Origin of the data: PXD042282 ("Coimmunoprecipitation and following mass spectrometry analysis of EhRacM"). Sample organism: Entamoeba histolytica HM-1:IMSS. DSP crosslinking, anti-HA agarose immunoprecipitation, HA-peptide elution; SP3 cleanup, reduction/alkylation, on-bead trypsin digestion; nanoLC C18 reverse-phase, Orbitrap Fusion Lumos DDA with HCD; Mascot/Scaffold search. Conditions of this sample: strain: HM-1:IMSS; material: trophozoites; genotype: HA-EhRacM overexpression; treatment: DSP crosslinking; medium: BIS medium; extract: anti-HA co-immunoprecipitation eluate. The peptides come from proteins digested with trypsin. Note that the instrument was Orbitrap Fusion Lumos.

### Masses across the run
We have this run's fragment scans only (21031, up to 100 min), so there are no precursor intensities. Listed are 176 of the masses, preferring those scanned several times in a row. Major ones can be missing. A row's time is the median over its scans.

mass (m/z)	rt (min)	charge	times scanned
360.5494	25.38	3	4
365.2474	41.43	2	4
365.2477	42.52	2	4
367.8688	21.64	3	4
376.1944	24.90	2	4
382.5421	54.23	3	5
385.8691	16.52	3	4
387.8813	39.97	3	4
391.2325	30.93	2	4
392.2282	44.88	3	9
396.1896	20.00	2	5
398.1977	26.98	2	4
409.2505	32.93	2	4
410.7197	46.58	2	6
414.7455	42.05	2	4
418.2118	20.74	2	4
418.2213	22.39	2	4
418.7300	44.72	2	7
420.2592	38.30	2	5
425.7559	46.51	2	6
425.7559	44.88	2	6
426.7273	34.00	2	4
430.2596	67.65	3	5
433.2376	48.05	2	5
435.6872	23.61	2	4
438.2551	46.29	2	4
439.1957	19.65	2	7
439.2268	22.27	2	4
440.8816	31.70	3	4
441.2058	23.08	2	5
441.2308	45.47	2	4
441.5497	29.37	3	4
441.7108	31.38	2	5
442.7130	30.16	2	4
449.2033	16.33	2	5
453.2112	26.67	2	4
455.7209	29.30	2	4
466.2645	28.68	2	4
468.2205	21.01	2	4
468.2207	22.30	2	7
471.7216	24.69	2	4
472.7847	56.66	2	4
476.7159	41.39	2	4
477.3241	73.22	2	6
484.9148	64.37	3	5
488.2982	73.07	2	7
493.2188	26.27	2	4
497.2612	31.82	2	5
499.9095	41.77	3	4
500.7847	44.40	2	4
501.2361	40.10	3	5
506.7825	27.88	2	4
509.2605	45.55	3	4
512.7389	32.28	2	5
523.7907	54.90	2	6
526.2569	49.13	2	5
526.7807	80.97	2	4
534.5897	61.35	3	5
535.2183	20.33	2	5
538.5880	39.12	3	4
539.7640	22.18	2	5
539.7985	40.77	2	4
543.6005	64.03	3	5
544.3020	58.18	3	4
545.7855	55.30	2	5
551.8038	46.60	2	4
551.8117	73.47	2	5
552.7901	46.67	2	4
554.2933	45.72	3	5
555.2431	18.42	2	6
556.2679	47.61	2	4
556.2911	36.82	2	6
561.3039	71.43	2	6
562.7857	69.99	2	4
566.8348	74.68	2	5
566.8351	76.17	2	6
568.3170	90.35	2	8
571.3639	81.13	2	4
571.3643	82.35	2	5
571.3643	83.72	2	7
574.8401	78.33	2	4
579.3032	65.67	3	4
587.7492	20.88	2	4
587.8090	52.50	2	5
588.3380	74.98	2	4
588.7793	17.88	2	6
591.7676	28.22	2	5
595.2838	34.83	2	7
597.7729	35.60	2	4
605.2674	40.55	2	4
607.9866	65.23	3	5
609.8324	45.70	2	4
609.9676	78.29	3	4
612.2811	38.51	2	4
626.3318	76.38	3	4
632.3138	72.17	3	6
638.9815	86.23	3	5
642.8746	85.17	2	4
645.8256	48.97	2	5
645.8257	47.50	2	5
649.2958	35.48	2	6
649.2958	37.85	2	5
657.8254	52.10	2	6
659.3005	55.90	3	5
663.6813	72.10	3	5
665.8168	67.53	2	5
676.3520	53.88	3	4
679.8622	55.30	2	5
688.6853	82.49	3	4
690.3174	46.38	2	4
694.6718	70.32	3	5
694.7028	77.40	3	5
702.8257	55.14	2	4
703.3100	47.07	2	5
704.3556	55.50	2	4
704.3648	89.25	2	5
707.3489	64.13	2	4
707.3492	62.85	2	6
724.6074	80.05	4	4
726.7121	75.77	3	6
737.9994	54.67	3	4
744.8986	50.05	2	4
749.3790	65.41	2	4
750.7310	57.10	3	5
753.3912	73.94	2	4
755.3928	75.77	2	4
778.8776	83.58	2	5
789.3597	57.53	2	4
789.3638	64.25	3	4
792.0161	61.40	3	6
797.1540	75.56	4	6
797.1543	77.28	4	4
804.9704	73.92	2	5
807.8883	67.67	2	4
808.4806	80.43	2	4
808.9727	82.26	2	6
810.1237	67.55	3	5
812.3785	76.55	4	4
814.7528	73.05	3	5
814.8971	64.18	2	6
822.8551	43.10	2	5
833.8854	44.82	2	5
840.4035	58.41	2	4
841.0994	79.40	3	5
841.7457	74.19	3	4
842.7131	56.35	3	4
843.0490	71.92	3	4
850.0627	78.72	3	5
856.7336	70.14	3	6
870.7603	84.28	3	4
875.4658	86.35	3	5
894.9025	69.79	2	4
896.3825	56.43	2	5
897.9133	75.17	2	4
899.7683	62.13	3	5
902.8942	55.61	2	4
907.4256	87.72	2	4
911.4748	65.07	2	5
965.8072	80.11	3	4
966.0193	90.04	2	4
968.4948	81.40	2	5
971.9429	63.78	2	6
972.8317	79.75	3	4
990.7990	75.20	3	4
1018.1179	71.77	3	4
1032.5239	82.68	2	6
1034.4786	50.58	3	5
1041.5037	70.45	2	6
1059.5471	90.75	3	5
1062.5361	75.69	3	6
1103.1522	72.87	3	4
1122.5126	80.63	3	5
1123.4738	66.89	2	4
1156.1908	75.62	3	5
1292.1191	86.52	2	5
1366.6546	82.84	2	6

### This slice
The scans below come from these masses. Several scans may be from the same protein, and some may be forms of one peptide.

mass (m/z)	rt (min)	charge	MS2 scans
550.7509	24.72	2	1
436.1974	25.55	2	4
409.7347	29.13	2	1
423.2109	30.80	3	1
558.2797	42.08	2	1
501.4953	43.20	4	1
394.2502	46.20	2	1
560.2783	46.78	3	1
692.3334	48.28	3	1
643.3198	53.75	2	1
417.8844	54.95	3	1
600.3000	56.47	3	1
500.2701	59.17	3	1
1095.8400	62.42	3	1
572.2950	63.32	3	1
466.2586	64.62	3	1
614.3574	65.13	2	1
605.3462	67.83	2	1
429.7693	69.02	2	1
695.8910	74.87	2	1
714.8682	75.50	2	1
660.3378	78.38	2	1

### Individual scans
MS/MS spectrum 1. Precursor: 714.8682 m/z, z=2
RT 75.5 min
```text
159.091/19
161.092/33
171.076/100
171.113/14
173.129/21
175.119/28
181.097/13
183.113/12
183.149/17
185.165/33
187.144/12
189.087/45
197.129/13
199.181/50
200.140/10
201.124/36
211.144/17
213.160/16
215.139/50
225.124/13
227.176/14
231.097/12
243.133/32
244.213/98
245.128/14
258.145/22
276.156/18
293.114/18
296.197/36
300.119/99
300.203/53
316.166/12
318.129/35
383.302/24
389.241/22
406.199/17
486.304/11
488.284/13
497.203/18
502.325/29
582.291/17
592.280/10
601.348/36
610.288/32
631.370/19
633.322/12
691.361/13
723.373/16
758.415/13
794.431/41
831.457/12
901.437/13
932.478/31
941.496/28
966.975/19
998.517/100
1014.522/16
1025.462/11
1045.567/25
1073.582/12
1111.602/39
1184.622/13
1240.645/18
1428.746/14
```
Likeliest peptide: STELGFYELIEK (99%)
Source protein: Acyl-CoA synthetase, putative (EHI_153060, C4LS98)
Assignments:
- 161.092: a2
- 171.076: b2-18
- 189.087: b2
- 258.145: y2-18
- 276.156: y2
- 300.119: b3-18
- 318.129: b3
- 389.241: y3
- 406.199: internal-YEL
- 497.203: internal-GFYE
- 502.325: y4
- 631.370: y5
- 794.431: y6
- 941.496: y7
- 998.517: y8
- 1111.602: y9
- 1240.645: y10

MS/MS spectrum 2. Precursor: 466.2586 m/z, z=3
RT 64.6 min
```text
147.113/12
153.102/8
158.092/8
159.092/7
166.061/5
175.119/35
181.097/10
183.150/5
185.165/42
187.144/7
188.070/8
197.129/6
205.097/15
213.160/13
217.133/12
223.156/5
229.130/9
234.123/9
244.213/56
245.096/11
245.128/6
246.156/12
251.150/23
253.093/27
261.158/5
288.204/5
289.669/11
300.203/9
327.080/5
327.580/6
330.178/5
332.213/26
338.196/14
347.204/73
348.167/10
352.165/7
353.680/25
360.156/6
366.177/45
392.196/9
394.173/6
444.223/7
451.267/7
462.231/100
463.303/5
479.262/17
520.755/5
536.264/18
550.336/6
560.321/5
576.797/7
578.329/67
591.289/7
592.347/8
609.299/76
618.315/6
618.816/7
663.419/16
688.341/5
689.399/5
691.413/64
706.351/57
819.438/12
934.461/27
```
Likeliest peptide: LVLHDLPFDTAR (99%)
Source protein: Acyl-CoA synthetase, putative (EHI_153060, C4LS98)
Assignments:
- 158.092: y1-17
- 175.119: y1
- 185.165: a2
- 213.160: b2
- 217.133: internal-PF-28
- 223.156: internal-LH-28
- 229.130: y2-17
- 245.128: internal-PF
- 246.156: y2
- 251.150: internal-LH
- 253.093: internal-HD
- 289.669: b5^2
- 330.178: y3-17
- 347.204: y3
- 353.680: y6^2
- 360.156: internal-PFD
- 366.177: internal-LHD
- 444.223: y4-18
- 462.231: y4
- 463.303: b4
- 479.262: internal-LHDL
- 536.264: y9^2
- 550.336: a5
- 560.321: b5-18
- 578.329: b5
- 591.289: y5-18
- 609.299: y5
- 663.419: a6
- 688.341: y6-18
- 691.413: b6
- 706.351: y6
- 819.438: y7
- 934.461: y8

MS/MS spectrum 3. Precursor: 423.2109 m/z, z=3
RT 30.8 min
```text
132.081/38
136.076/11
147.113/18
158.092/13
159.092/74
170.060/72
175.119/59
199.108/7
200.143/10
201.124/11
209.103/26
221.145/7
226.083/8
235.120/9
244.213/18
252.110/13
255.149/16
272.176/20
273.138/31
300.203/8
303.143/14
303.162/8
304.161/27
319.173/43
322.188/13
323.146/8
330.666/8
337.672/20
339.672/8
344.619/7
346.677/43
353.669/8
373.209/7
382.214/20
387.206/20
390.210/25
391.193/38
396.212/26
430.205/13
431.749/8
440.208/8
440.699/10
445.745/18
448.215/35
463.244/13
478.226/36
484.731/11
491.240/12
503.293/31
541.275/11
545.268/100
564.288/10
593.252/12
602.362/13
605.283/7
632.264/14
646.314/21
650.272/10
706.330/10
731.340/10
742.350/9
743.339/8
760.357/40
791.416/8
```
Likeliest peptide: WLAHNTPEGSR (99%)
Source protein: dolichyl-diphosphooligosaccharide--protein glycotransferase (EHI_011940, C4LTI8)
Assignments:
- 158.092: y1-17
- 159.092: imm(W)
- 175.119: y1
- 199.108: internal-TP
- 209.103: internal-AH
- 252.110: internal-HN
- 272.176: a2
- 273.138: y5^2
- 303.143: b5-17^2
- 319.173: y3
- 322.188: internal-LAH
- 323.146: internal-AHN
- 353.669: b6-17^2
- 430.205: y4-18
- 440.208: y8-18^2
- 440.699: y8-17^2
- 448.215: y4
- 484.731: y9^2
- 541.275: y10^2
- 545.268: y5
- 605.283: b5-17
- 646.314: y6
- 706.330: b6-17
- 742.350: y7-18
- 743.339: y7-17
- 760.357: y7
Probably mixed in: GAGGKPHSVVFGDSSER (4+), giving y2 304.161, y3 391.193, y4 478.226, y5 593.252, y6 650.272, b9 791.416

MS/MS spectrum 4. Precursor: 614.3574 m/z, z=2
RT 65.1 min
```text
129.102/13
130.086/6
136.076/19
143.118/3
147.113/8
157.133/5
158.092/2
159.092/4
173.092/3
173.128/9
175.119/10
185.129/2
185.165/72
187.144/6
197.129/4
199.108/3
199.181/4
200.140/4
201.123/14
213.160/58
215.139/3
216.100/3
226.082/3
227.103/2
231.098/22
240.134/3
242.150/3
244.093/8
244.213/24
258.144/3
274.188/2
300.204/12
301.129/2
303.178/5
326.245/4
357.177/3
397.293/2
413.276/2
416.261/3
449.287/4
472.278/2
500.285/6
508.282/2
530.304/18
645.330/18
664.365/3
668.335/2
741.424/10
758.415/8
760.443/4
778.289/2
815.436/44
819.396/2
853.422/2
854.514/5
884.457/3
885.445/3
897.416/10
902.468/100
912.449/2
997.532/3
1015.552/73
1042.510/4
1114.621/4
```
Likeliest peptide: LVISGLDNLGAR (99%)
Source protein: NEDD8-activating enzyme E1 catalytic subunit (EHI_098550, C4LXD5)
Assignments:
- 158.092: y1-17
- 173.128: internal-IS-28
- 175.119: y1
- 185.165: a2
- 201.123: internal-IS
- 213.160: b2
- 240.134: internal-ISG-18
- 242.150: internal-LGA
- 258.144: internal-ISG
- 303.178: y3
- 326.245: b3
- 413.276: b4
- 416.261: y4
- 508.282: y10^2
- 530.304: y5
- 645.330: y6
- 758.415: y7
- 815.436: y8
- 884.457: y9-18
- 885.445: y9-17
- 902.468: y9
- 1015.552: y10
- 1114.621: y11

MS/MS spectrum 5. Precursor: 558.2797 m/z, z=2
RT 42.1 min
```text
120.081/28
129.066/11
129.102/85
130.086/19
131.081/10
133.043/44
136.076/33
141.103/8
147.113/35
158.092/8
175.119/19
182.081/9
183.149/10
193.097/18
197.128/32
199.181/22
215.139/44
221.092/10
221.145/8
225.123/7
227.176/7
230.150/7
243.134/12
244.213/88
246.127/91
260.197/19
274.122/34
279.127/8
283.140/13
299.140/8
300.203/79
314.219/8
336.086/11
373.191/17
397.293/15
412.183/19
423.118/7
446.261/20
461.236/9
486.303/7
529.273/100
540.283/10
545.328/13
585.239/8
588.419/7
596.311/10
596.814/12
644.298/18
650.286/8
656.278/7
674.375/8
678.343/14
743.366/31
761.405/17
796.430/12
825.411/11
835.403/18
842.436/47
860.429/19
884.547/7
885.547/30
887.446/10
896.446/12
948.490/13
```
Likeliest peptide: C(+57.02)LVVDPQER (99%)
Source protein: Protein kinase, putative (EHI_053060, C4M3C4)
Assignments:
- 133.043: a1
- 158.092: y1-17
- 175.119: y1
- 246.127: a2
- 274.122: b2
- 373.191: b3
- 529.273: y4
- 644.298: y5
- 743.366: y6
- 825.411: y7-17
- 842.436: y7

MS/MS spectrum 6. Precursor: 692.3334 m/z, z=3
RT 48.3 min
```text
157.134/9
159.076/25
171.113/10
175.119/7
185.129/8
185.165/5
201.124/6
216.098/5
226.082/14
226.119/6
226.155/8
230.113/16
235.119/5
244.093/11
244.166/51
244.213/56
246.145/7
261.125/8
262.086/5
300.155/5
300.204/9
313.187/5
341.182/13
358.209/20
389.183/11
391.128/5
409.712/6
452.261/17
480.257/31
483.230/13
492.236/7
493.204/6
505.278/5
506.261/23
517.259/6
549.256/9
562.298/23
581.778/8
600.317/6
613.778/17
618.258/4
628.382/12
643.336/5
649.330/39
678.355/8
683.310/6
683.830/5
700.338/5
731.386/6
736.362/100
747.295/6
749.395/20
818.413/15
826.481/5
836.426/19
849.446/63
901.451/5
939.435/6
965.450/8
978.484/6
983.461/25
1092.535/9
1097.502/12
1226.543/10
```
Likeliest peptide: SAALHPTASM(+15.99)NELSSGFNPK (99%)
Source protein: Protein kinase, putative (EHI_053060, C4M3C4)
Assignments:
- 157.134: internal-AL-28
- 159.076: b2
- 185.129: internal-AL
- 201.124: internal-LS
- 216.098: internal-NE-28
- 226.082: internal-NE-18
- 226.155: y2-18
- 230.113: b3
- 235.119: internal-HP
- 244.093: internal-NE
- 244.166: y2
- 262.086: internal-M(+15.99)N
- 341.182: y3-17
- 358.209: y3
- 391.128: internal-M(+15.99)NE
- 409.712: b9-18^2
- 452.261: a5
- 480.257: b5
- 483.230: b10-18^2
- 492.236: b10^2
- 505.278: y4
- 549.256: b11^2
- 562.298: y5
- 613.778: b12^2
- 618.258: internal-PTASM(+15.99)N
- 649.330: y6
- 678.355: b7
- 731.386: b8-18
- 736.362: y7
- 749.395: b8
- 818.413: b9-18
- 836.426: b9
- 849.446: y8
- 965.450: b10-18
- 978.484: y9
- 983.461: b10
- 1092.535: y10
- 1097.502: b11
- 1226.543: b12

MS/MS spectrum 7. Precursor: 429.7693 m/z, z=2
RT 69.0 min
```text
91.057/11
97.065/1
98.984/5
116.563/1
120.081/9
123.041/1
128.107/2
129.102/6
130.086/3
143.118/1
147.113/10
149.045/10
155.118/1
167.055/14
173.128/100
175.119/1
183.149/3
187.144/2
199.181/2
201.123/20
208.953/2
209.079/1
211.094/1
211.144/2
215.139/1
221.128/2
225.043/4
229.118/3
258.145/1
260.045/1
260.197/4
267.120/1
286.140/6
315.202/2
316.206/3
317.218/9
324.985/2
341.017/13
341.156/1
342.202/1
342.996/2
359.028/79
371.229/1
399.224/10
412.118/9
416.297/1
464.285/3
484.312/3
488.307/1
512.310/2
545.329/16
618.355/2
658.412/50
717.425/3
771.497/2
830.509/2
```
Likeliest peptide: SLLDLGLK (90%)
Source protein: Acyl-CoA synthetase, putative (EHI_153060, C4LS98)
Assignments:
- 129.102: y1-18
- 130.086: y1-17
- 147.113: y1
- 173.128: a2
- 201.123: b2
- 229.118: internal-LD
- 260.197: y2
- 286.140: internal-DLG
- 317.218: y3
- 342.202: internal-LLD
- 399.224: internal-LDLG
- 545.329: y5
- 658.412: y6
- 771.497: y7
Probably mixed in: LTFPLVSDIKR (3+), giving y1 175.119, b2 215.139, y3 416.297, y5 618.355, y6 717.425, y7 830.509

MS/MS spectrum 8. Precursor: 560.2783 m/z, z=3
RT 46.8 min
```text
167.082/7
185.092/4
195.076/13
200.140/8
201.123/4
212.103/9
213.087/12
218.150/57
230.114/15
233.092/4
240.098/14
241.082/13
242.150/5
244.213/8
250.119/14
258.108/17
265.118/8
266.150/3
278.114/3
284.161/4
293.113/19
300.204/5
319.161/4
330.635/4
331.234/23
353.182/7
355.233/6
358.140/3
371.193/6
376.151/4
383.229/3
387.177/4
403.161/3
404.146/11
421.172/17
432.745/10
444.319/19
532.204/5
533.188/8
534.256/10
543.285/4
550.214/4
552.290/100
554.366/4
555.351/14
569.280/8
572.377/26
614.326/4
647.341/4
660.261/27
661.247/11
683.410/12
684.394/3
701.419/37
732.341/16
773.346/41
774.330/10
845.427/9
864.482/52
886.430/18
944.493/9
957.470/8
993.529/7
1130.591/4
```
Likeliest peptide: NYSSPSVVLYGNHGGK (90%)
Source protein: dolichyl-diphosphooligosaccharide--protein glycotransferase (EHI_011940, C4LTI8)
Assignments:
- 250.119: a2
- 278.114: b2
- 532.204: b5-17
- 569.280: y6
- 614.326: y12^2
- 732.341: y7
- 845.427: y8
- 944.493: y9
- 1130.591: y11

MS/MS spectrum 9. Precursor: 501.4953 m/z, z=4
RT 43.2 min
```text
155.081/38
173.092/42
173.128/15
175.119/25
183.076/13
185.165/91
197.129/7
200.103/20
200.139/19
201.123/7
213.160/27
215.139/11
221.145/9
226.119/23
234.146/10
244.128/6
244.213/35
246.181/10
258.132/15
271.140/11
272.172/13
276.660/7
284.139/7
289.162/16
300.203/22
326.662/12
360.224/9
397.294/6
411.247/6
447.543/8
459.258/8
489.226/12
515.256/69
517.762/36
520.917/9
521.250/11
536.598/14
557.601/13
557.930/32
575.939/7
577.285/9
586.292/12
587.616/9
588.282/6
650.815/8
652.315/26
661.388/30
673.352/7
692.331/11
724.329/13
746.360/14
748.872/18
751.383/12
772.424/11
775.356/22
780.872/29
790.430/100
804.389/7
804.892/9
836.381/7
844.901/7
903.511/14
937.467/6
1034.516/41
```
Likeliest peptide: ATAAQLM(+15.99)EHPWVHPENR (99%)
Source protein: Protein kinase, putative (EHI_053060, C4M3C4)
Assignments:
- 155.081: b2-18
- 173.092: b2
- 175.119: y1
- 226.119: b3-18
- 244.128: b3
- 258.132: y4^2
- 271.140: internal-AAQ
- 289.162: y2
- 326.662: y5^2
- 515.256: y4
- 517.762: y8^2
- 520.917: y12^3
- 521.250: y12^3 13C
- 577.285: y9-18^2
- 586.292: y9^2
- 650.815: y10^2
- 652.315: y5
- 692.331: y11-64^2
- 724.329: y11^2
- 746.360: internal-PWVHPE
- 748.872: y12-64^2
- 751.383: y6
- 780.872: y12^2
- 836.381: y13-17^2
- 844.901: y13^2
- 937.467: y7
- 1034.516: y8

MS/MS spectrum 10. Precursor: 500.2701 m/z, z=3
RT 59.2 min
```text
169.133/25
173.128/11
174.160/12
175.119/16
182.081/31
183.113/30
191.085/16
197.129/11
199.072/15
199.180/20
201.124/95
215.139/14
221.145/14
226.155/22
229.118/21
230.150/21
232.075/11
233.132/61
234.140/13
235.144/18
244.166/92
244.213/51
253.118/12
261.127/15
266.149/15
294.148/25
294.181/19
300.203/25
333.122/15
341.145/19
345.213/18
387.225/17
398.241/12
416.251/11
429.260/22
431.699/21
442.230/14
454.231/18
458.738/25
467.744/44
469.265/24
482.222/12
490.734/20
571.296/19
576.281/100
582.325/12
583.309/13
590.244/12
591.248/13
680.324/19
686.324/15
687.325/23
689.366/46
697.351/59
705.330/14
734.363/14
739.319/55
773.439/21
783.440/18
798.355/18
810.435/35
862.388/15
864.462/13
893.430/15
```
Likeliest peptide: DLKPENLLC(+57.02)ATPK (99%)
Source protein: Protein kinase, putative (EHI_053060, C4M3C4)
Assignments:
- 201.124: a2
- 226.155: y2-18
- 229.118: b2
- 244.166: y2
- 333.122: internal-C(+57.02)AT
- 341.145: internal-PEN
- 345.213: y3
- 398.241: y4-18
- 416.251: y4
- 454.231: internal-PENL
- 576.281: y5
- 583.309: b5
- 680.324: b6-17
- 689.366: y6
- 697.351: b6
- 810.435: b7

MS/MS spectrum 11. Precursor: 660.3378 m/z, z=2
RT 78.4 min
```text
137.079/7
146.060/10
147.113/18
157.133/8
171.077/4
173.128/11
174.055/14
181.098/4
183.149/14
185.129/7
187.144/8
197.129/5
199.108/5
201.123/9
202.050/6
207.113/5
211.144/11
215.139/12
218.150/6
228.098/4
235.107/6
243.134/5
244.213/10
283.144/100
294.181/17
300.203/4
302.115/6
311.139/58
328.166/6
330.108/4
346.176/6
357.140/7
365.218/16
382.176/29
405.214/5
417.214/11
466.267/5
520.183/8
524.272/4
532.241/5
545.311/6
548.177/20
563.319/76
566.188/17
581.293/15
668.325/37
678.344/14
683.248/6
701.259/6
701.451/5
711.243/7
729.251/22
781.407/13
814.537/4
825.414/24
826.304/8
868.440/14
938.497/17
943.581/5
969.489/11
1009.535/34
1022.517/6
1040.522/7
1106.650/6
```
Likeliest peptide: FYALFDPTFAK (99%)
Source protein: dolichyl-diphosphooligosaccharide--protein glycotransferase (EHI_011940, C4LTI8)
Assignments:
- 147.113: y1
- 157.133: internal-AL-28
- 181.098: internal-PT-18
- 185.129: internal-AL
- 199.108: internal-PT
- 201.123: y2-17
- 207.113: internal-YA-28
- 218.150: y2
- 235.107: internal-YA
- 283.144: a2
- 311.139: b2
- 328.166: internal-PTF-18
- 346.176: internal-PTF
- 365.218: y3
- 382.176: b3
- 417.214: internal-PTFA
- 466.267: y4
- 545.311: y5-18
- 563.319: y5
- 678.344: y6
- 825.414: y7
- 938.497: y8
- 1009.535: y9
Probably mixed in: ITYELLTQLVK (2+), giving b2 215.139, y6 701.451, y7 814.537, y8 943.581, y9 1106.650

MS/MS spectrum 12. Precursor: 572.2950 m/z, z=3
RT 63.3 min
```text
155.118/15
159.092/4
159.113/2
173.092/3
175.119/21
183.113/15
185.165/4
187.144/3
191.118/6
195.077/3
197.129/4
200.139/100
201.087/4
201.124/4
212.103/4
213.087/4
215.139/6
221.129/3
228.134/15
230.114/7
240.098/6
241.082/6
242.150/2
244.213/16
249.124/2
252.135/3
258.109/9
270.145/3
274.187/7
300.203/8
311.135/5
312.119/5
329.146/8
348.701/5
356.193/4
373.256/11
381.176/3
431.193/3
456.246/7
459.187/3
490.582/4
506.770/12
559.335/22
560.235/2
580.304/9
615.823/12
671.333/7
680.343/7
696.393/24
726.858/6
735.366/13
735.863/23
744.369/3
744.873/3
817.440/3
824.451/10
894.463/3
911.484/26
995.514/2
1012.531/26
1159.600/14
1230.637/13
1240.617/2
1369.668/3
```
Likeliest peptide: NIQEAFTSQHWVVR (99%)
Source protein: dolichyl-diphosphooligosaccharide--protein glycotransferase (EHI_011940, C4LTI8)
Assignments:
- 159.092: imm(W)
- 173.092: internal-EA-28
- 175.119: y1
- 200.139: a2
- 201.087: internal-EA
- 221.129: internal-FT-28
- 228.134: b2
- 230.114: internal-QE-28
- 240.098: internal-QE-18
- 242.150: internal-IQ
- 249.124: internal-FT
- 258.109: internal-QE
- 274.187: y2
- 311.135: internal-QEA-18
- 329.146: internal-QEA
- 348.701: y5^2
- 356.193: b3
- 373.256: y3
- 456.246: y7^2
- 506.770: y8^2
- 559.335: y4
- 580.304: y9^2
- 615.823: y10^2
- 671.333: y11-18^2
- 680.343: y11^2
- 696.393: y5
- 735.366: y12-18^2
- 735.863: y12-17^2
- 744.369: y12^2
- 744.873: y12^2 13C
- 824.451: y6
- 894.463: y7-17
- 911.484: y7
- 995.514: y8-17
- 1012.531: y8
- 1159.600: y9
- 1230.637: y10

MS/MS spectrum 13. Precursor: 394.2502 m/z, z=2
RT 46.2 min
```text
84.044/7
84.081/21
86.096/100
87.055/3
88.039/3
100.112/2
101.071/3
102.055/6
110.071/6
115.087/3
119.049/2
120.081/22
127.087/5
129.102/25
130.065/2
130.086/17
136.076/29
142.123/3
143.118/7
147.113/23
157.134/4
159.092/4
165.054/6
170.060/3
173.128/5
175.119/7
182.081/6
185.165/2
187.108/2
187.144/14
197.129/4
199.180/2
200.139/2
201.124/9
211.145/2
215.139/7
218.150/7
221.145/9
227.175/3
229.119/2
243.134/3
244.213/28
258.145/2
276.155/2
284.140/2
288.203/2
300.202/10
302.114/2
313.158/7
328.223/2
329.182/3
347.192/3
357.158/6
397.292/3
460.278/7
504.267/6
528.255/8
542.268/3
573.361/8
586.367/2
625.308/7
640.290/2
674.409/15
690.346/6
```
Likeliest peptide: ITILEAK (95%)
Source protein: Protein kinase, putative (EHI_053060, C4M3C4)
Assignments:
- 84.044: imm(E-18)
- 84.081: imm(K-17)
- 86.096: imm(L/I)
- 102.055: imm(E)
- 129.102: y1-18
- 130.086: y1-17
- 147.113: y1
- 187.144: a2
- 197.129: b2-18
- 199.180: internal-IL-28
- 200.139: y2-18
- 201.124: y2-17
- 215.139: b2
- 218.150: y2
- 227.175: internal-IL
- 243.134: internal-LE
- 328.223: b3
- 329.182: y3-18
- 347.192: y3
- 460.278: y4
- 573.361: y5
- 674.409: y6

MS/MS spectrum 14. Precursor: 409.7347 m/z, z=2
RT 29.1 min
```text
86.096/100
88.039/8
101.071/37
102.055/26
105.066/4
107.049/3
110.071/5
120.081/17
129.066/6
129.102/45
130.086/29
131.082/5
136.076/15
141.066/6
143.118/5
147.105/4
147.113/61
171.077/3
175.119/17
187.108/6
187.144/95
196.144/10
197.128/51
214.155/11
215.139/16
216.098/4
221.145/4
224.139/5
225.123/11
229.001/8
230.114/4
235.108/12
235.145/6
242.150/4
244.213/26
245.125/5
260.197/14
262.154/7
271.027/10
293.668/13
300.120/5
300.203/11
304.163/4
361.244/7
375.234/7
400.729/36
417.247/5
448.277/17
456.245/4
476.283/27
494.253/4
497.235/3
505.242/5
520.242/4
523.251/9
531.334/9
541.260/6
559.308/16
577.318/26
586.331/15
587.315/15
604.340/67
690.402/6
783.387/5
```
Likeliest peptide: QLESTLK (98%)
Source protein: dolichyl-diphosphooligosaccharide--protein glycotransferase (EHI_011940, C4LTI8)
Assignments:
- 86.096: imm(L/I)
- 101.071: a1
- 102.055: imm(E)
- 129.102: y1-18
- 130.086: y1-17
- 147.113: y1
- 214.155: a2
- 224.139: b2-18
- 225.123: b2-17
- 242.150: b2
- 260.197: y2
- 361.244: y3
- 400.729: p-18^2
- 448.277: y4
- 541.260: b5-18
- 559.308: y5-18
- 577.318: y5
- 690.402: y6

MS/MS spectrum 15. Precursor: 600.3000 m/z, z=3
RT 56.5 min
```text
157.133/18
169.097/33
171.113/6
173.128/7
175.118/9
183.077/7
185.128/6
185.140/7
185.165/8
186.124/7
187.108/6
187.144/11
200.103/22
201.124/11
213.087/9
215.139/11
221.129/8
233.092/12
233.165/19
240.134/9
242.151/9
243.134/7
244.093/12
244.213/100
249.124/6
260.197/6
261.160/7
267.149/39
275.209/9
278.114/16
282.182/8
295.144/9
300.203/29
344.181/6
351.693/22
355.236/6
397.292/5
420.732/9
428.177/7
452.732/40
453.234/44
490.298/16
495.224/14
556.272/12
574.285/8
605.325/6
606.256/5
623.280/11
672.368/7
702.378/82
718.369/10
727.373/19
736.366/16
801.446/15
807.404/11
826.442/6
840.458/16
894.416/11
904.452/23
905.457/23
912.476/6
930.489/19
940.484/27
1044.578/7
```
Likeliest peptide: YNETFTIEVPDSQKK (99%)
Source protein: Protein kinase, putative (EHI_053060, C4M3C4)
Assignments:
- 275.209: y2
- 278.114: b2
- 351.693: y6^2
- 490.298: y4
- 605.325: y5
- 702.378: y6
- 801.446: y7
- 912.476: y8-18
- 930.489: y8

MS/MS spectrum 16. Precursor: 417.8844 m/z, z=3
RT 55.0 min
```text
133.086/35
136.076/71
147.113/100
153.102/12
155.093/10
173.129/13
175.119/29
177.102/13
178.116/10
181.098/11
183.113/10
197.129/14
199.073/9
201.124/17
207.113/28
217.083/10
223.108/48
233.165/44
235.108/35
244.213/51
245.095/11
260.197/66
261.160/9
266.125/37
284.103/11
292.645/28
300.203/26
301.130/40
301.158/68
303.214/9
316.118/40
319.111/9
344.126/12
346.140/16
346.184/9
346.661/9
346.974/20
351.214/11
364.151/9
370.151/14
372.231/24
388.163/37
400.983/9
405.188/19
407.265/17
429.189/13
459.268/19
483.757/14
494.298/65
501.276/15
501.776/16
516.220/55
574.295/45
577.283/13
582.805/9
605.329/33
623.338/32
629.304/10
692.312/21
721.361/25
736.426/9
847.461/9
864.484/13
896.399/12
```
Likeliest peptide: SYHQIESFLK (99%)
Source protein: NEDD8-activating enzyme E1 catalytic subunit (EHI_098550, C4LXD5)
Assignments:
- 136.076: imm(Y)
- 147.113: y1
- 199.073: internal-ES-18
- 207.113: internal-SF-28
- 217.083: internal-ES
- 223.108: a2
- 233.165: internal-FL-28
- 235.108: internal-SF
- 260.197: y2
- 261.160: internal-FL
- 266.125: internal-HQ
- 301.130: internal-YH
- 346.140: internal-ESF-18
- 364.151: internal-ESF
- 370.151: b3-18
- 388.163: b3
- 407.265: y3
- 429.189: internal-YHQ
- 494.298: y4
- 501.276: y8^2
- 501.776: y8^2 13C
- 516.220: b4
- 574.295: y9-17^2
- 582.805: y9^2
- 605.329: y5-18
- 623.338: y5
- 629.304: b5
- 736.426: y6
- 847.461: y7-17
- 864.484: y7

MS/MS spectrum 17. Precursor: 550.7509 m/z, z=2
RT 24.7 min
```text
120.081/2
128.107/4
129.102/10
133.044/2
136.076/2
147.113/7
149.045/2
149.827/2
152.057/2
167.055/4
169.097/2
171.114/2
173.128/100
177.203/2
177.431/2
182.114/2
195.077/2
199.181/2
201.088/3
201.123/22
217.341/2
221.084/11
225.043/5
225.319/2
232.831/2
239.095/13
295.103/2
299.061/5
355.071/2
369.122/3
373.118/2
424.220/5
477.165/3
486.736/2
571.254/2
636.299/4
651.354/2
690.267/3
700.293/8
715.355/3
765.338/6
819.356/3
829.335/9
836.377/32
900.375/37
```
Likeliest peptide: TVAEEM(+15.99)NYK (99%)
Source protein: Acyl-CoA synthetase, putative (EHI_153060, C4LS98)
Assignments:
- 129.102: y1-18
- 136.076: imm(Y)
- 147.113: y1
- 171.114: internal-VA
- 173.128: a2
- 201.088: internal-AE
- 201.123: b2
- 424.220: y3
- 477.165: internal-AEEM(+15.99)
- 571.254: y4
- 636.299: y5-64
- 700.293: y5
- 765.338: y6-64
- 829.335: y6
- 836.377: y7-64
- 900.375: y7

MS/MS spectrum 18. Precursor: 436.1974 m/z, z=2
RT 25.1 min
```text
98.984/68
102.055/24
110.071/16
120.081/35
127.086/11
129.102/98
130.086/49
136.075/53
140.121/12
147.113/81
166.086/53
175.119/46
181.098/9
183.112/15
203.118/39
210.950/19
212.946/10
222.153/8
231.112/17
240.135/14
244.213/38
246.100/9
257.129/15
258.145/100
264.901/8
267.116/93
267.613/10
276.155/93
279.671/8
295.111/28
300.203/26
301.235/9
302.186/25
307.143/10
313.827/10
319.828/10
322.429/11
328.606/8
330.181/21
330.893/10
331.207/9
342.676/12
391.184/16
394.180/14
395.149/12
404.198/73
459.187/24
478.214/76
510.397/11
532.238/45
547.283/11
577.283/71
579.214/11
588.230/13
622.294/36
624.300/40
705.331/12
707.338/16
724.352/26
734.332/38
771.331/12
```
Likeliest peptide: M(+15.99)FVSDEK (99%)
Source protein: Acyl-CoA synthetase, putative (EHI_153060, C4LS98)
Assignments:
- 102.055: imm(E)
- 120.081: imm(F)
- 129.102: y1-18
- 130.086: y1-17
- 147.113: y1
- 231.112: b2-64
- 258.145: y2-18
- 267.116: a2
- 276.155: y2
- 295.111: b2
- 330.181: b3-64
- 391.184: y3
- 394.180: b3
- 404.198: p-64^2
- 478.214: y4
- 532.238: b5-64
- 577.283: y5
- 724.352: y6

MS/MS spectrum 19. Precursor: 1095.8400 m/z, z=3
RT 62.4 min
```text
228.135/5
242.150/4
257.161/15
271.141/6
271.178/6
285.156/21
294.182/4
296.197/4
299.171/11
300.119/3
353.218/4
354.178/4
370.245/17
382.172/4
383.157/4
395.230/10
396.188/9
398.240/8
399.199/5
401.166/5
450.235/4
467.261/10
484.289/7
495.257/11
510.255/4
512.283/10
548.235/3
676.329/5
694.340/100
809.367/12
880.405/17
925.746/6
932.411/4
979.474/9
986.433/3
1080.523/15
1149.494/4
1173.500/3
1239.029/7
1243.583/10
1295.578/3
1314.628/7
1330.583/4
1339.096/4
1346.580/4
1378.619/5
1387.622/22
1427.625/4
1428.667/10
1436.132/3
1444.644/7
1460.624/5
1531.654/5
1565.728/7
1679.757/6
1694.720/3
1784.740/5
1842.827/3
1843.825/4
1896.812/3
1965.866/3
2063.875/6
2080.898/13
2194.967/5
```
Likeliest peptide: IGAGVNPSLNENNYYNHNAYTVADPSDTFK (99%)
Source protein: dolichyl-diphosphooligosaccharide--protein glycotransferase (EHI_011940, C4LTI8)
Assignments:
- 228.135: internal-LN
- 242.150: b3
- 271.141: internal-GVN
- 271.178: a4
- 285.156: internal-GAGV
- 294.182: y2
- 299.171: b4
- 300.119: internal-DPS
- 370.245: a5
- 395.230: y3
- 398.240: b5
- 401.166: internal-PSDT
- 484.289: a6
- 495.257: b6-17
- 510.255: y4
- 512.283: b6
- 548.235: internal-PSDTF
- 676.329: y6-18
- 694.340: y6
- 809.367: y7
- 880.405: y8
- 979.474: y9
- 1080.523: y10
- 1173.500: y20-17^2
- 1239.029: y21^2
- 1243.583: y11
- 1295.578: y22^2
- 1314.628: y12
- 1330.583: y23-17^2
- 1339.096: y23^2
- 1378.619: y24-18^2
- 1387.622: y24^2
- 1428.667: y13
- 1436.132: y25-17^2
- 1444.644: y25^2
- 1565.728: y14
- 1679.757: y15
- 1842.827: y16
- 1843.825: y16 13C

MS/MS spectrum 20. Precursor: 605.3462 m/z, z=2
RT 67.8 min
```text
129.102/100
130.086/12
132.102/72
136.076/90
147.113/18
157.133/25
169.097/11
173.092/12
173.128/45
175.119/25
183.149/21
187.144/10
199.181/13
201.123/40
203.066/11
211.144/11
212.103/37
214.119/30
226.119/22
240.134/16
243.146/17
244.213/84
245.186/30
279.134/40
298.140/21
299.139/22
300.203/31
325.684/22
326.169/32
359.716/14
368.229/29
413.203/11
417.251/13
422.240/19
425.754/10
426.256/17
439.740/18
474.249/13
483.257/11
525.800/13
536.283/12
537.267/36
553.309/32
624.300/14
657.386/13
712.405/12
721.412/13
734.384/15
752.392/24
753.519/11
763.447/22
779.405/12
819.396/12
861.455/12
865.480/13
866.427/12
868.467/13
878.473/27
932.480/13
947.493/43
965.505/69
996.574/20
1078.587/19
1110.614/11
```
Likeliest peptide: VNKPNPIDSLL (99%)
Source protein: dolichyl-diphosphooligosaccharide--protein glycotransferase (EHI_011940, C4LTI8)
Assignments:
- 132.102: y1
- 214.119: b2
- 245.186: y2
- 325.684: b6^2
- 326.169: internal-PID
- 413.203: internal-PIDS
- 422.240: b4-17
- 439.740: b8^2
- 474.249: b9-18^2
- 483.257: b9^2
- 536.283: b5-17
- 537.267: internal-PNPID
- 553.309: b5
- 624.300: internal-PNPIDS
- 657.386: y6
- 763.447: b7
- 878.473: b8
- 947.493: b9-18
- 965.505: b9
- 996.574: y9
- 1078.587: b10
- 1110.614: y10

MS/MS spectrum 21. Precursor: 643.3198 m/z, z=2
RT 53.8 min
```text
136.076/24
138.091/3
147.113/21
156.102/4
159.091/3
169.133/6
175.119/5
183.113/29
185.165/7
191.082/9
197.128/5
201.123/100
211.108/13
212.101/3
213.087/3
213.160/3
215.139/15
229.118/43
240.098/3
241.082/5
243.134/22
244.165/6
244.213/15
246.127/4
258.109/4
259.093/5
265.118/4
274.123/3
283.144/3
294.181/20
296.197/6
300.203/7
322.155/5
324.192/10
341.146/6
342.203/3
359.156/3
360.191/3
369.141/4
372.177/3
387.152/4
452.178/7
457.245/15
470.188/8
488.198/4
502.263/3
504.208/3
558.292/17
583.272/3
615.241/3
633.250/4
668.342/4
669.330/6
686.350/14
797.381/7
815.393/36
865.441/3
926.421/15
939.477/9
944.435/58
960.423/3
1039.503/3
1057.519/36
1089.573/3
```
Likeliest peptide: EVIEEQTYFK (99%)
Source protein: dolichyl-diphosphooligosaccharide--protein glycotransferase (EHI_011940, C4LTI8)
Assignments:
- 136.076: imm(Y)
- 147.113: y1
- 185.165: internal-VI-28
- 201.123: a2
- 211.108: b2-18
- 213.160: internal-VI
- 215.139: internal-IE-28
- 229.118: b2
- 240.098: internal-EQ-18
- 241.082: internal-EE-18
- 243.134: internal-IE
- 258.109: internal-EQ
- 259.093: internal-EE
- 265.118: internal-TY
- 294.181: y2
- 324.192: b3-18
- 341.146: internal-EQT-18
- 342.203: b3
- 359.156: internal-EQT
- 369.141: internal-EEQ-18
- 372.177: internal-IEE
- 387.152: internal-EEQ
- 457.245: y3
- 488.198: internal-EEQT
- 558.292: y4
- 668.342: y5-18
- 669.330: y5-17
- 686.350: y5
- 797.381: y6-18
- 815.393: y6
- 926.421: y7-18
- 944.435: y7
- 1039.503: y8-18
- 1057.519: y8

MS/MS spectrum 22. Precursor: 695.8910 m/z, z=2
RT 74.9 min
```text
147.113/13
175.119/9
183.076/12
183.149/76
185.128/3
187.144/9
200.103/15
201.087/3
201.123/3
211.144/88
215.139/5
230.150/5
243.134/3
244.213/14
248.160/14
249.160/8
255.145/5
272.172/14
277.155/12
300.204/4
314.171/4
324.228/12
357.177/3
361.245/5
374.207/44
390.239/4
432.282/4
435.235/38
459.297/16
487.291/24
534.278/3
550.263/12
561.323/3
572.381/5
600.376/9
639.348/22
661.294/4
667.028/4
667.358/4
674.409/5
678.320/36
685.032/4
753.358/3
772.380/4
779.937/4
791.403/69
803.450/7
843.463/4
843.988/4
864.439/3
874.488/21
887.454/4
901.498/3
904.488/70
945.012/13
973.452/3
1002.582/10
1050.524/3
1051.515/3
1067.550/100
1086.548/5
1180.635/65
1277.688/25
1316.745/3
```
Likeliest peptide: IPLYLLQDYPR (99%)
Source protein: Acyl-CoA synthetase, putative (EHI_153060, C4LS98)
Assignments:
- 175.119: y1
- 183.149: a2
- 211.144: b2
- 249.160: internal-LY-28
- 255.145: y2-17
- 272.172: y2
- 277.155: internal-LY
- 324.228: b3
- 357.177: internal-LQD
- 374.207: internal-PLY
- 390.239: internal-LYL
- 435.235: y3
- 459.297: a4
- 487.291: b4
- 534.278: y8^2
- 550.263: y4
- 572.381: a5
- 600.376: b5
- 639.348: y10^2
- 661.294: y5-17
- 678.320: y5
- 791.403: y6
- 887.454: y7-17
- 904.488: y7
- 1050.524: y8-17
- 1067.550: y8
- 1180.635: y9
- 1277.688: y10

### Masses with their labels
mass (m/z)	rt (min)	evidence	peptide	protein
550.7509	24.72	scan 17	TVAEEM(+15.99)NYK	Acyl-CoA synthetase, putative (C4LS98)
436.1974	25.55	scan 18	M(+15.99)FVSDEK	Acyl-CoA synthetase, putative (C4LS98)
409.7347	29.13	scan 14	QLESTLK	dolichyl-diphosphooligosaccharide--protein glycotransferase (C4LTI8)
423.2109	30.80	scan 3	WLAHNTPEGSR	dolichyl-diphosphooligosaccharide--protein glycotransferase (C4LTI8)
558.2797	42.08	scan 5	C(+57.02)LVVDPQER	Protein kinase, putative (C4M3C4)
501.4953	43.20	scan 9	ATAAQLM(+15.99)EHPWVHPENR	Protein kinase, putative (C4M3C4)
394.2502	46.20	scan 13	ITILEAK	Protein kinase, putative (C4M3C4)
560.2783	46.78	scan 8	NYSSPSVVLYGNHGGK	dolichyl-diphosphooligosaccharide--protein glycotransferase (C4LTI8)
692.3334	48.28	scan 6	SAALHPTASM(+15.99)NELSSGFNPK	Protein kinase, putative (C4M3C4)
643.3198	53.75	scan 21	EVIEEQTYFK	dolichyl-diphosphooligosaccharide--protein glycotransferase (C4LTI8)
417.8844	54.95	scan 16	SYHQIESFLK	NEDD8-activating enzyme E1 catalytic subunit (C4LXD5)
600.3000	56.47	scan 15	YNETFTIEVPDSQKK	Protein kinase, putative (C4M3C4)
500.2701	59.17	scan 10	DLKPENLLC(+57.02)ATPK	Protein kinase, putative (C4M3C4)
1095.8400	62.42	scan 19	IGAGVNPSLNENNYYNHNAYTVADPSDTFK	dolichyl-diphosphooligosaccharide--protein glycotransferase (C4LTI8)
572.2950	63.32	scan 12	NIQEAFTSQHWVVR	dolichyl-diphosphooligosaccharide--protein glycotransferase (C4LTI8)
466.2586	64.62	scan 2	LVLHDLPFDTAR	Acyl-CoA synthetase, putative (C4LS98)
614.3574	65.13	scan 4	LVISGLDNLGAR	NEDD8-activating enzyme E1 catalytic subunit (C4LXD5)
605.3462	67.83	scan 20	VNKPNPIDSLL	dolichyl-diphosphooligosaccharide--protein glycotransferase (C4LTI8)
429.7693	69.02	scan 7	SLLDLGLK	Acyl-CoA synthetase, putative (C4LS98)
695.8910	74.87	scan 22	IPLYLLQDYPR	Acyl-CoA synthetase, putative (C4LS98)
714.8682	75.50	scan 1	STELGFYELIEK	Acyl-CoA synthetase, putative (C4LS98)
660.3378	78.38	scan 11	FYALFDPTFAK	dolichyl-diphosphooligosaccharide--protein glycotransferase (C4LTI8)

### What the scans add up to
- Scans 1, 2, 7, 17, 18 and 22: 6 peptides of Acyl-CoA synthetase, putative (EHI_153060, C4LS98). These scans cover residues 85-92, 145-151, 176-196, 246-256 and 606-617 of its 645 residues.
- Scans 3, 8, 11, 12, 14, 19, 20 and 21: 8 peptides of dolichyl-diphosphooligosaccharide--protein glycotransferase (EHI_011940, C4LTI8). These scans cover residues 324-334, 426-432, 507-522, 535-545, 626-655, 684-707 and 711-721 of its 721 residues.
- Scans 4 and 16: 2 peptides of NEDD8-activating enzyme E1 catalytic subunit (EHI_098550, C4LXD5). These scans cover residues 4-13 and 121-132 of its 422 residues.
- Scans 5, 6, 9, 10, 13 and 15: 6 peptides of Protein kinase, putative (EHI_053060, C4M3C4). These scans cover residues 8-14, 52-66, 273-285, 388-413 and 420-439 of its 446 residues.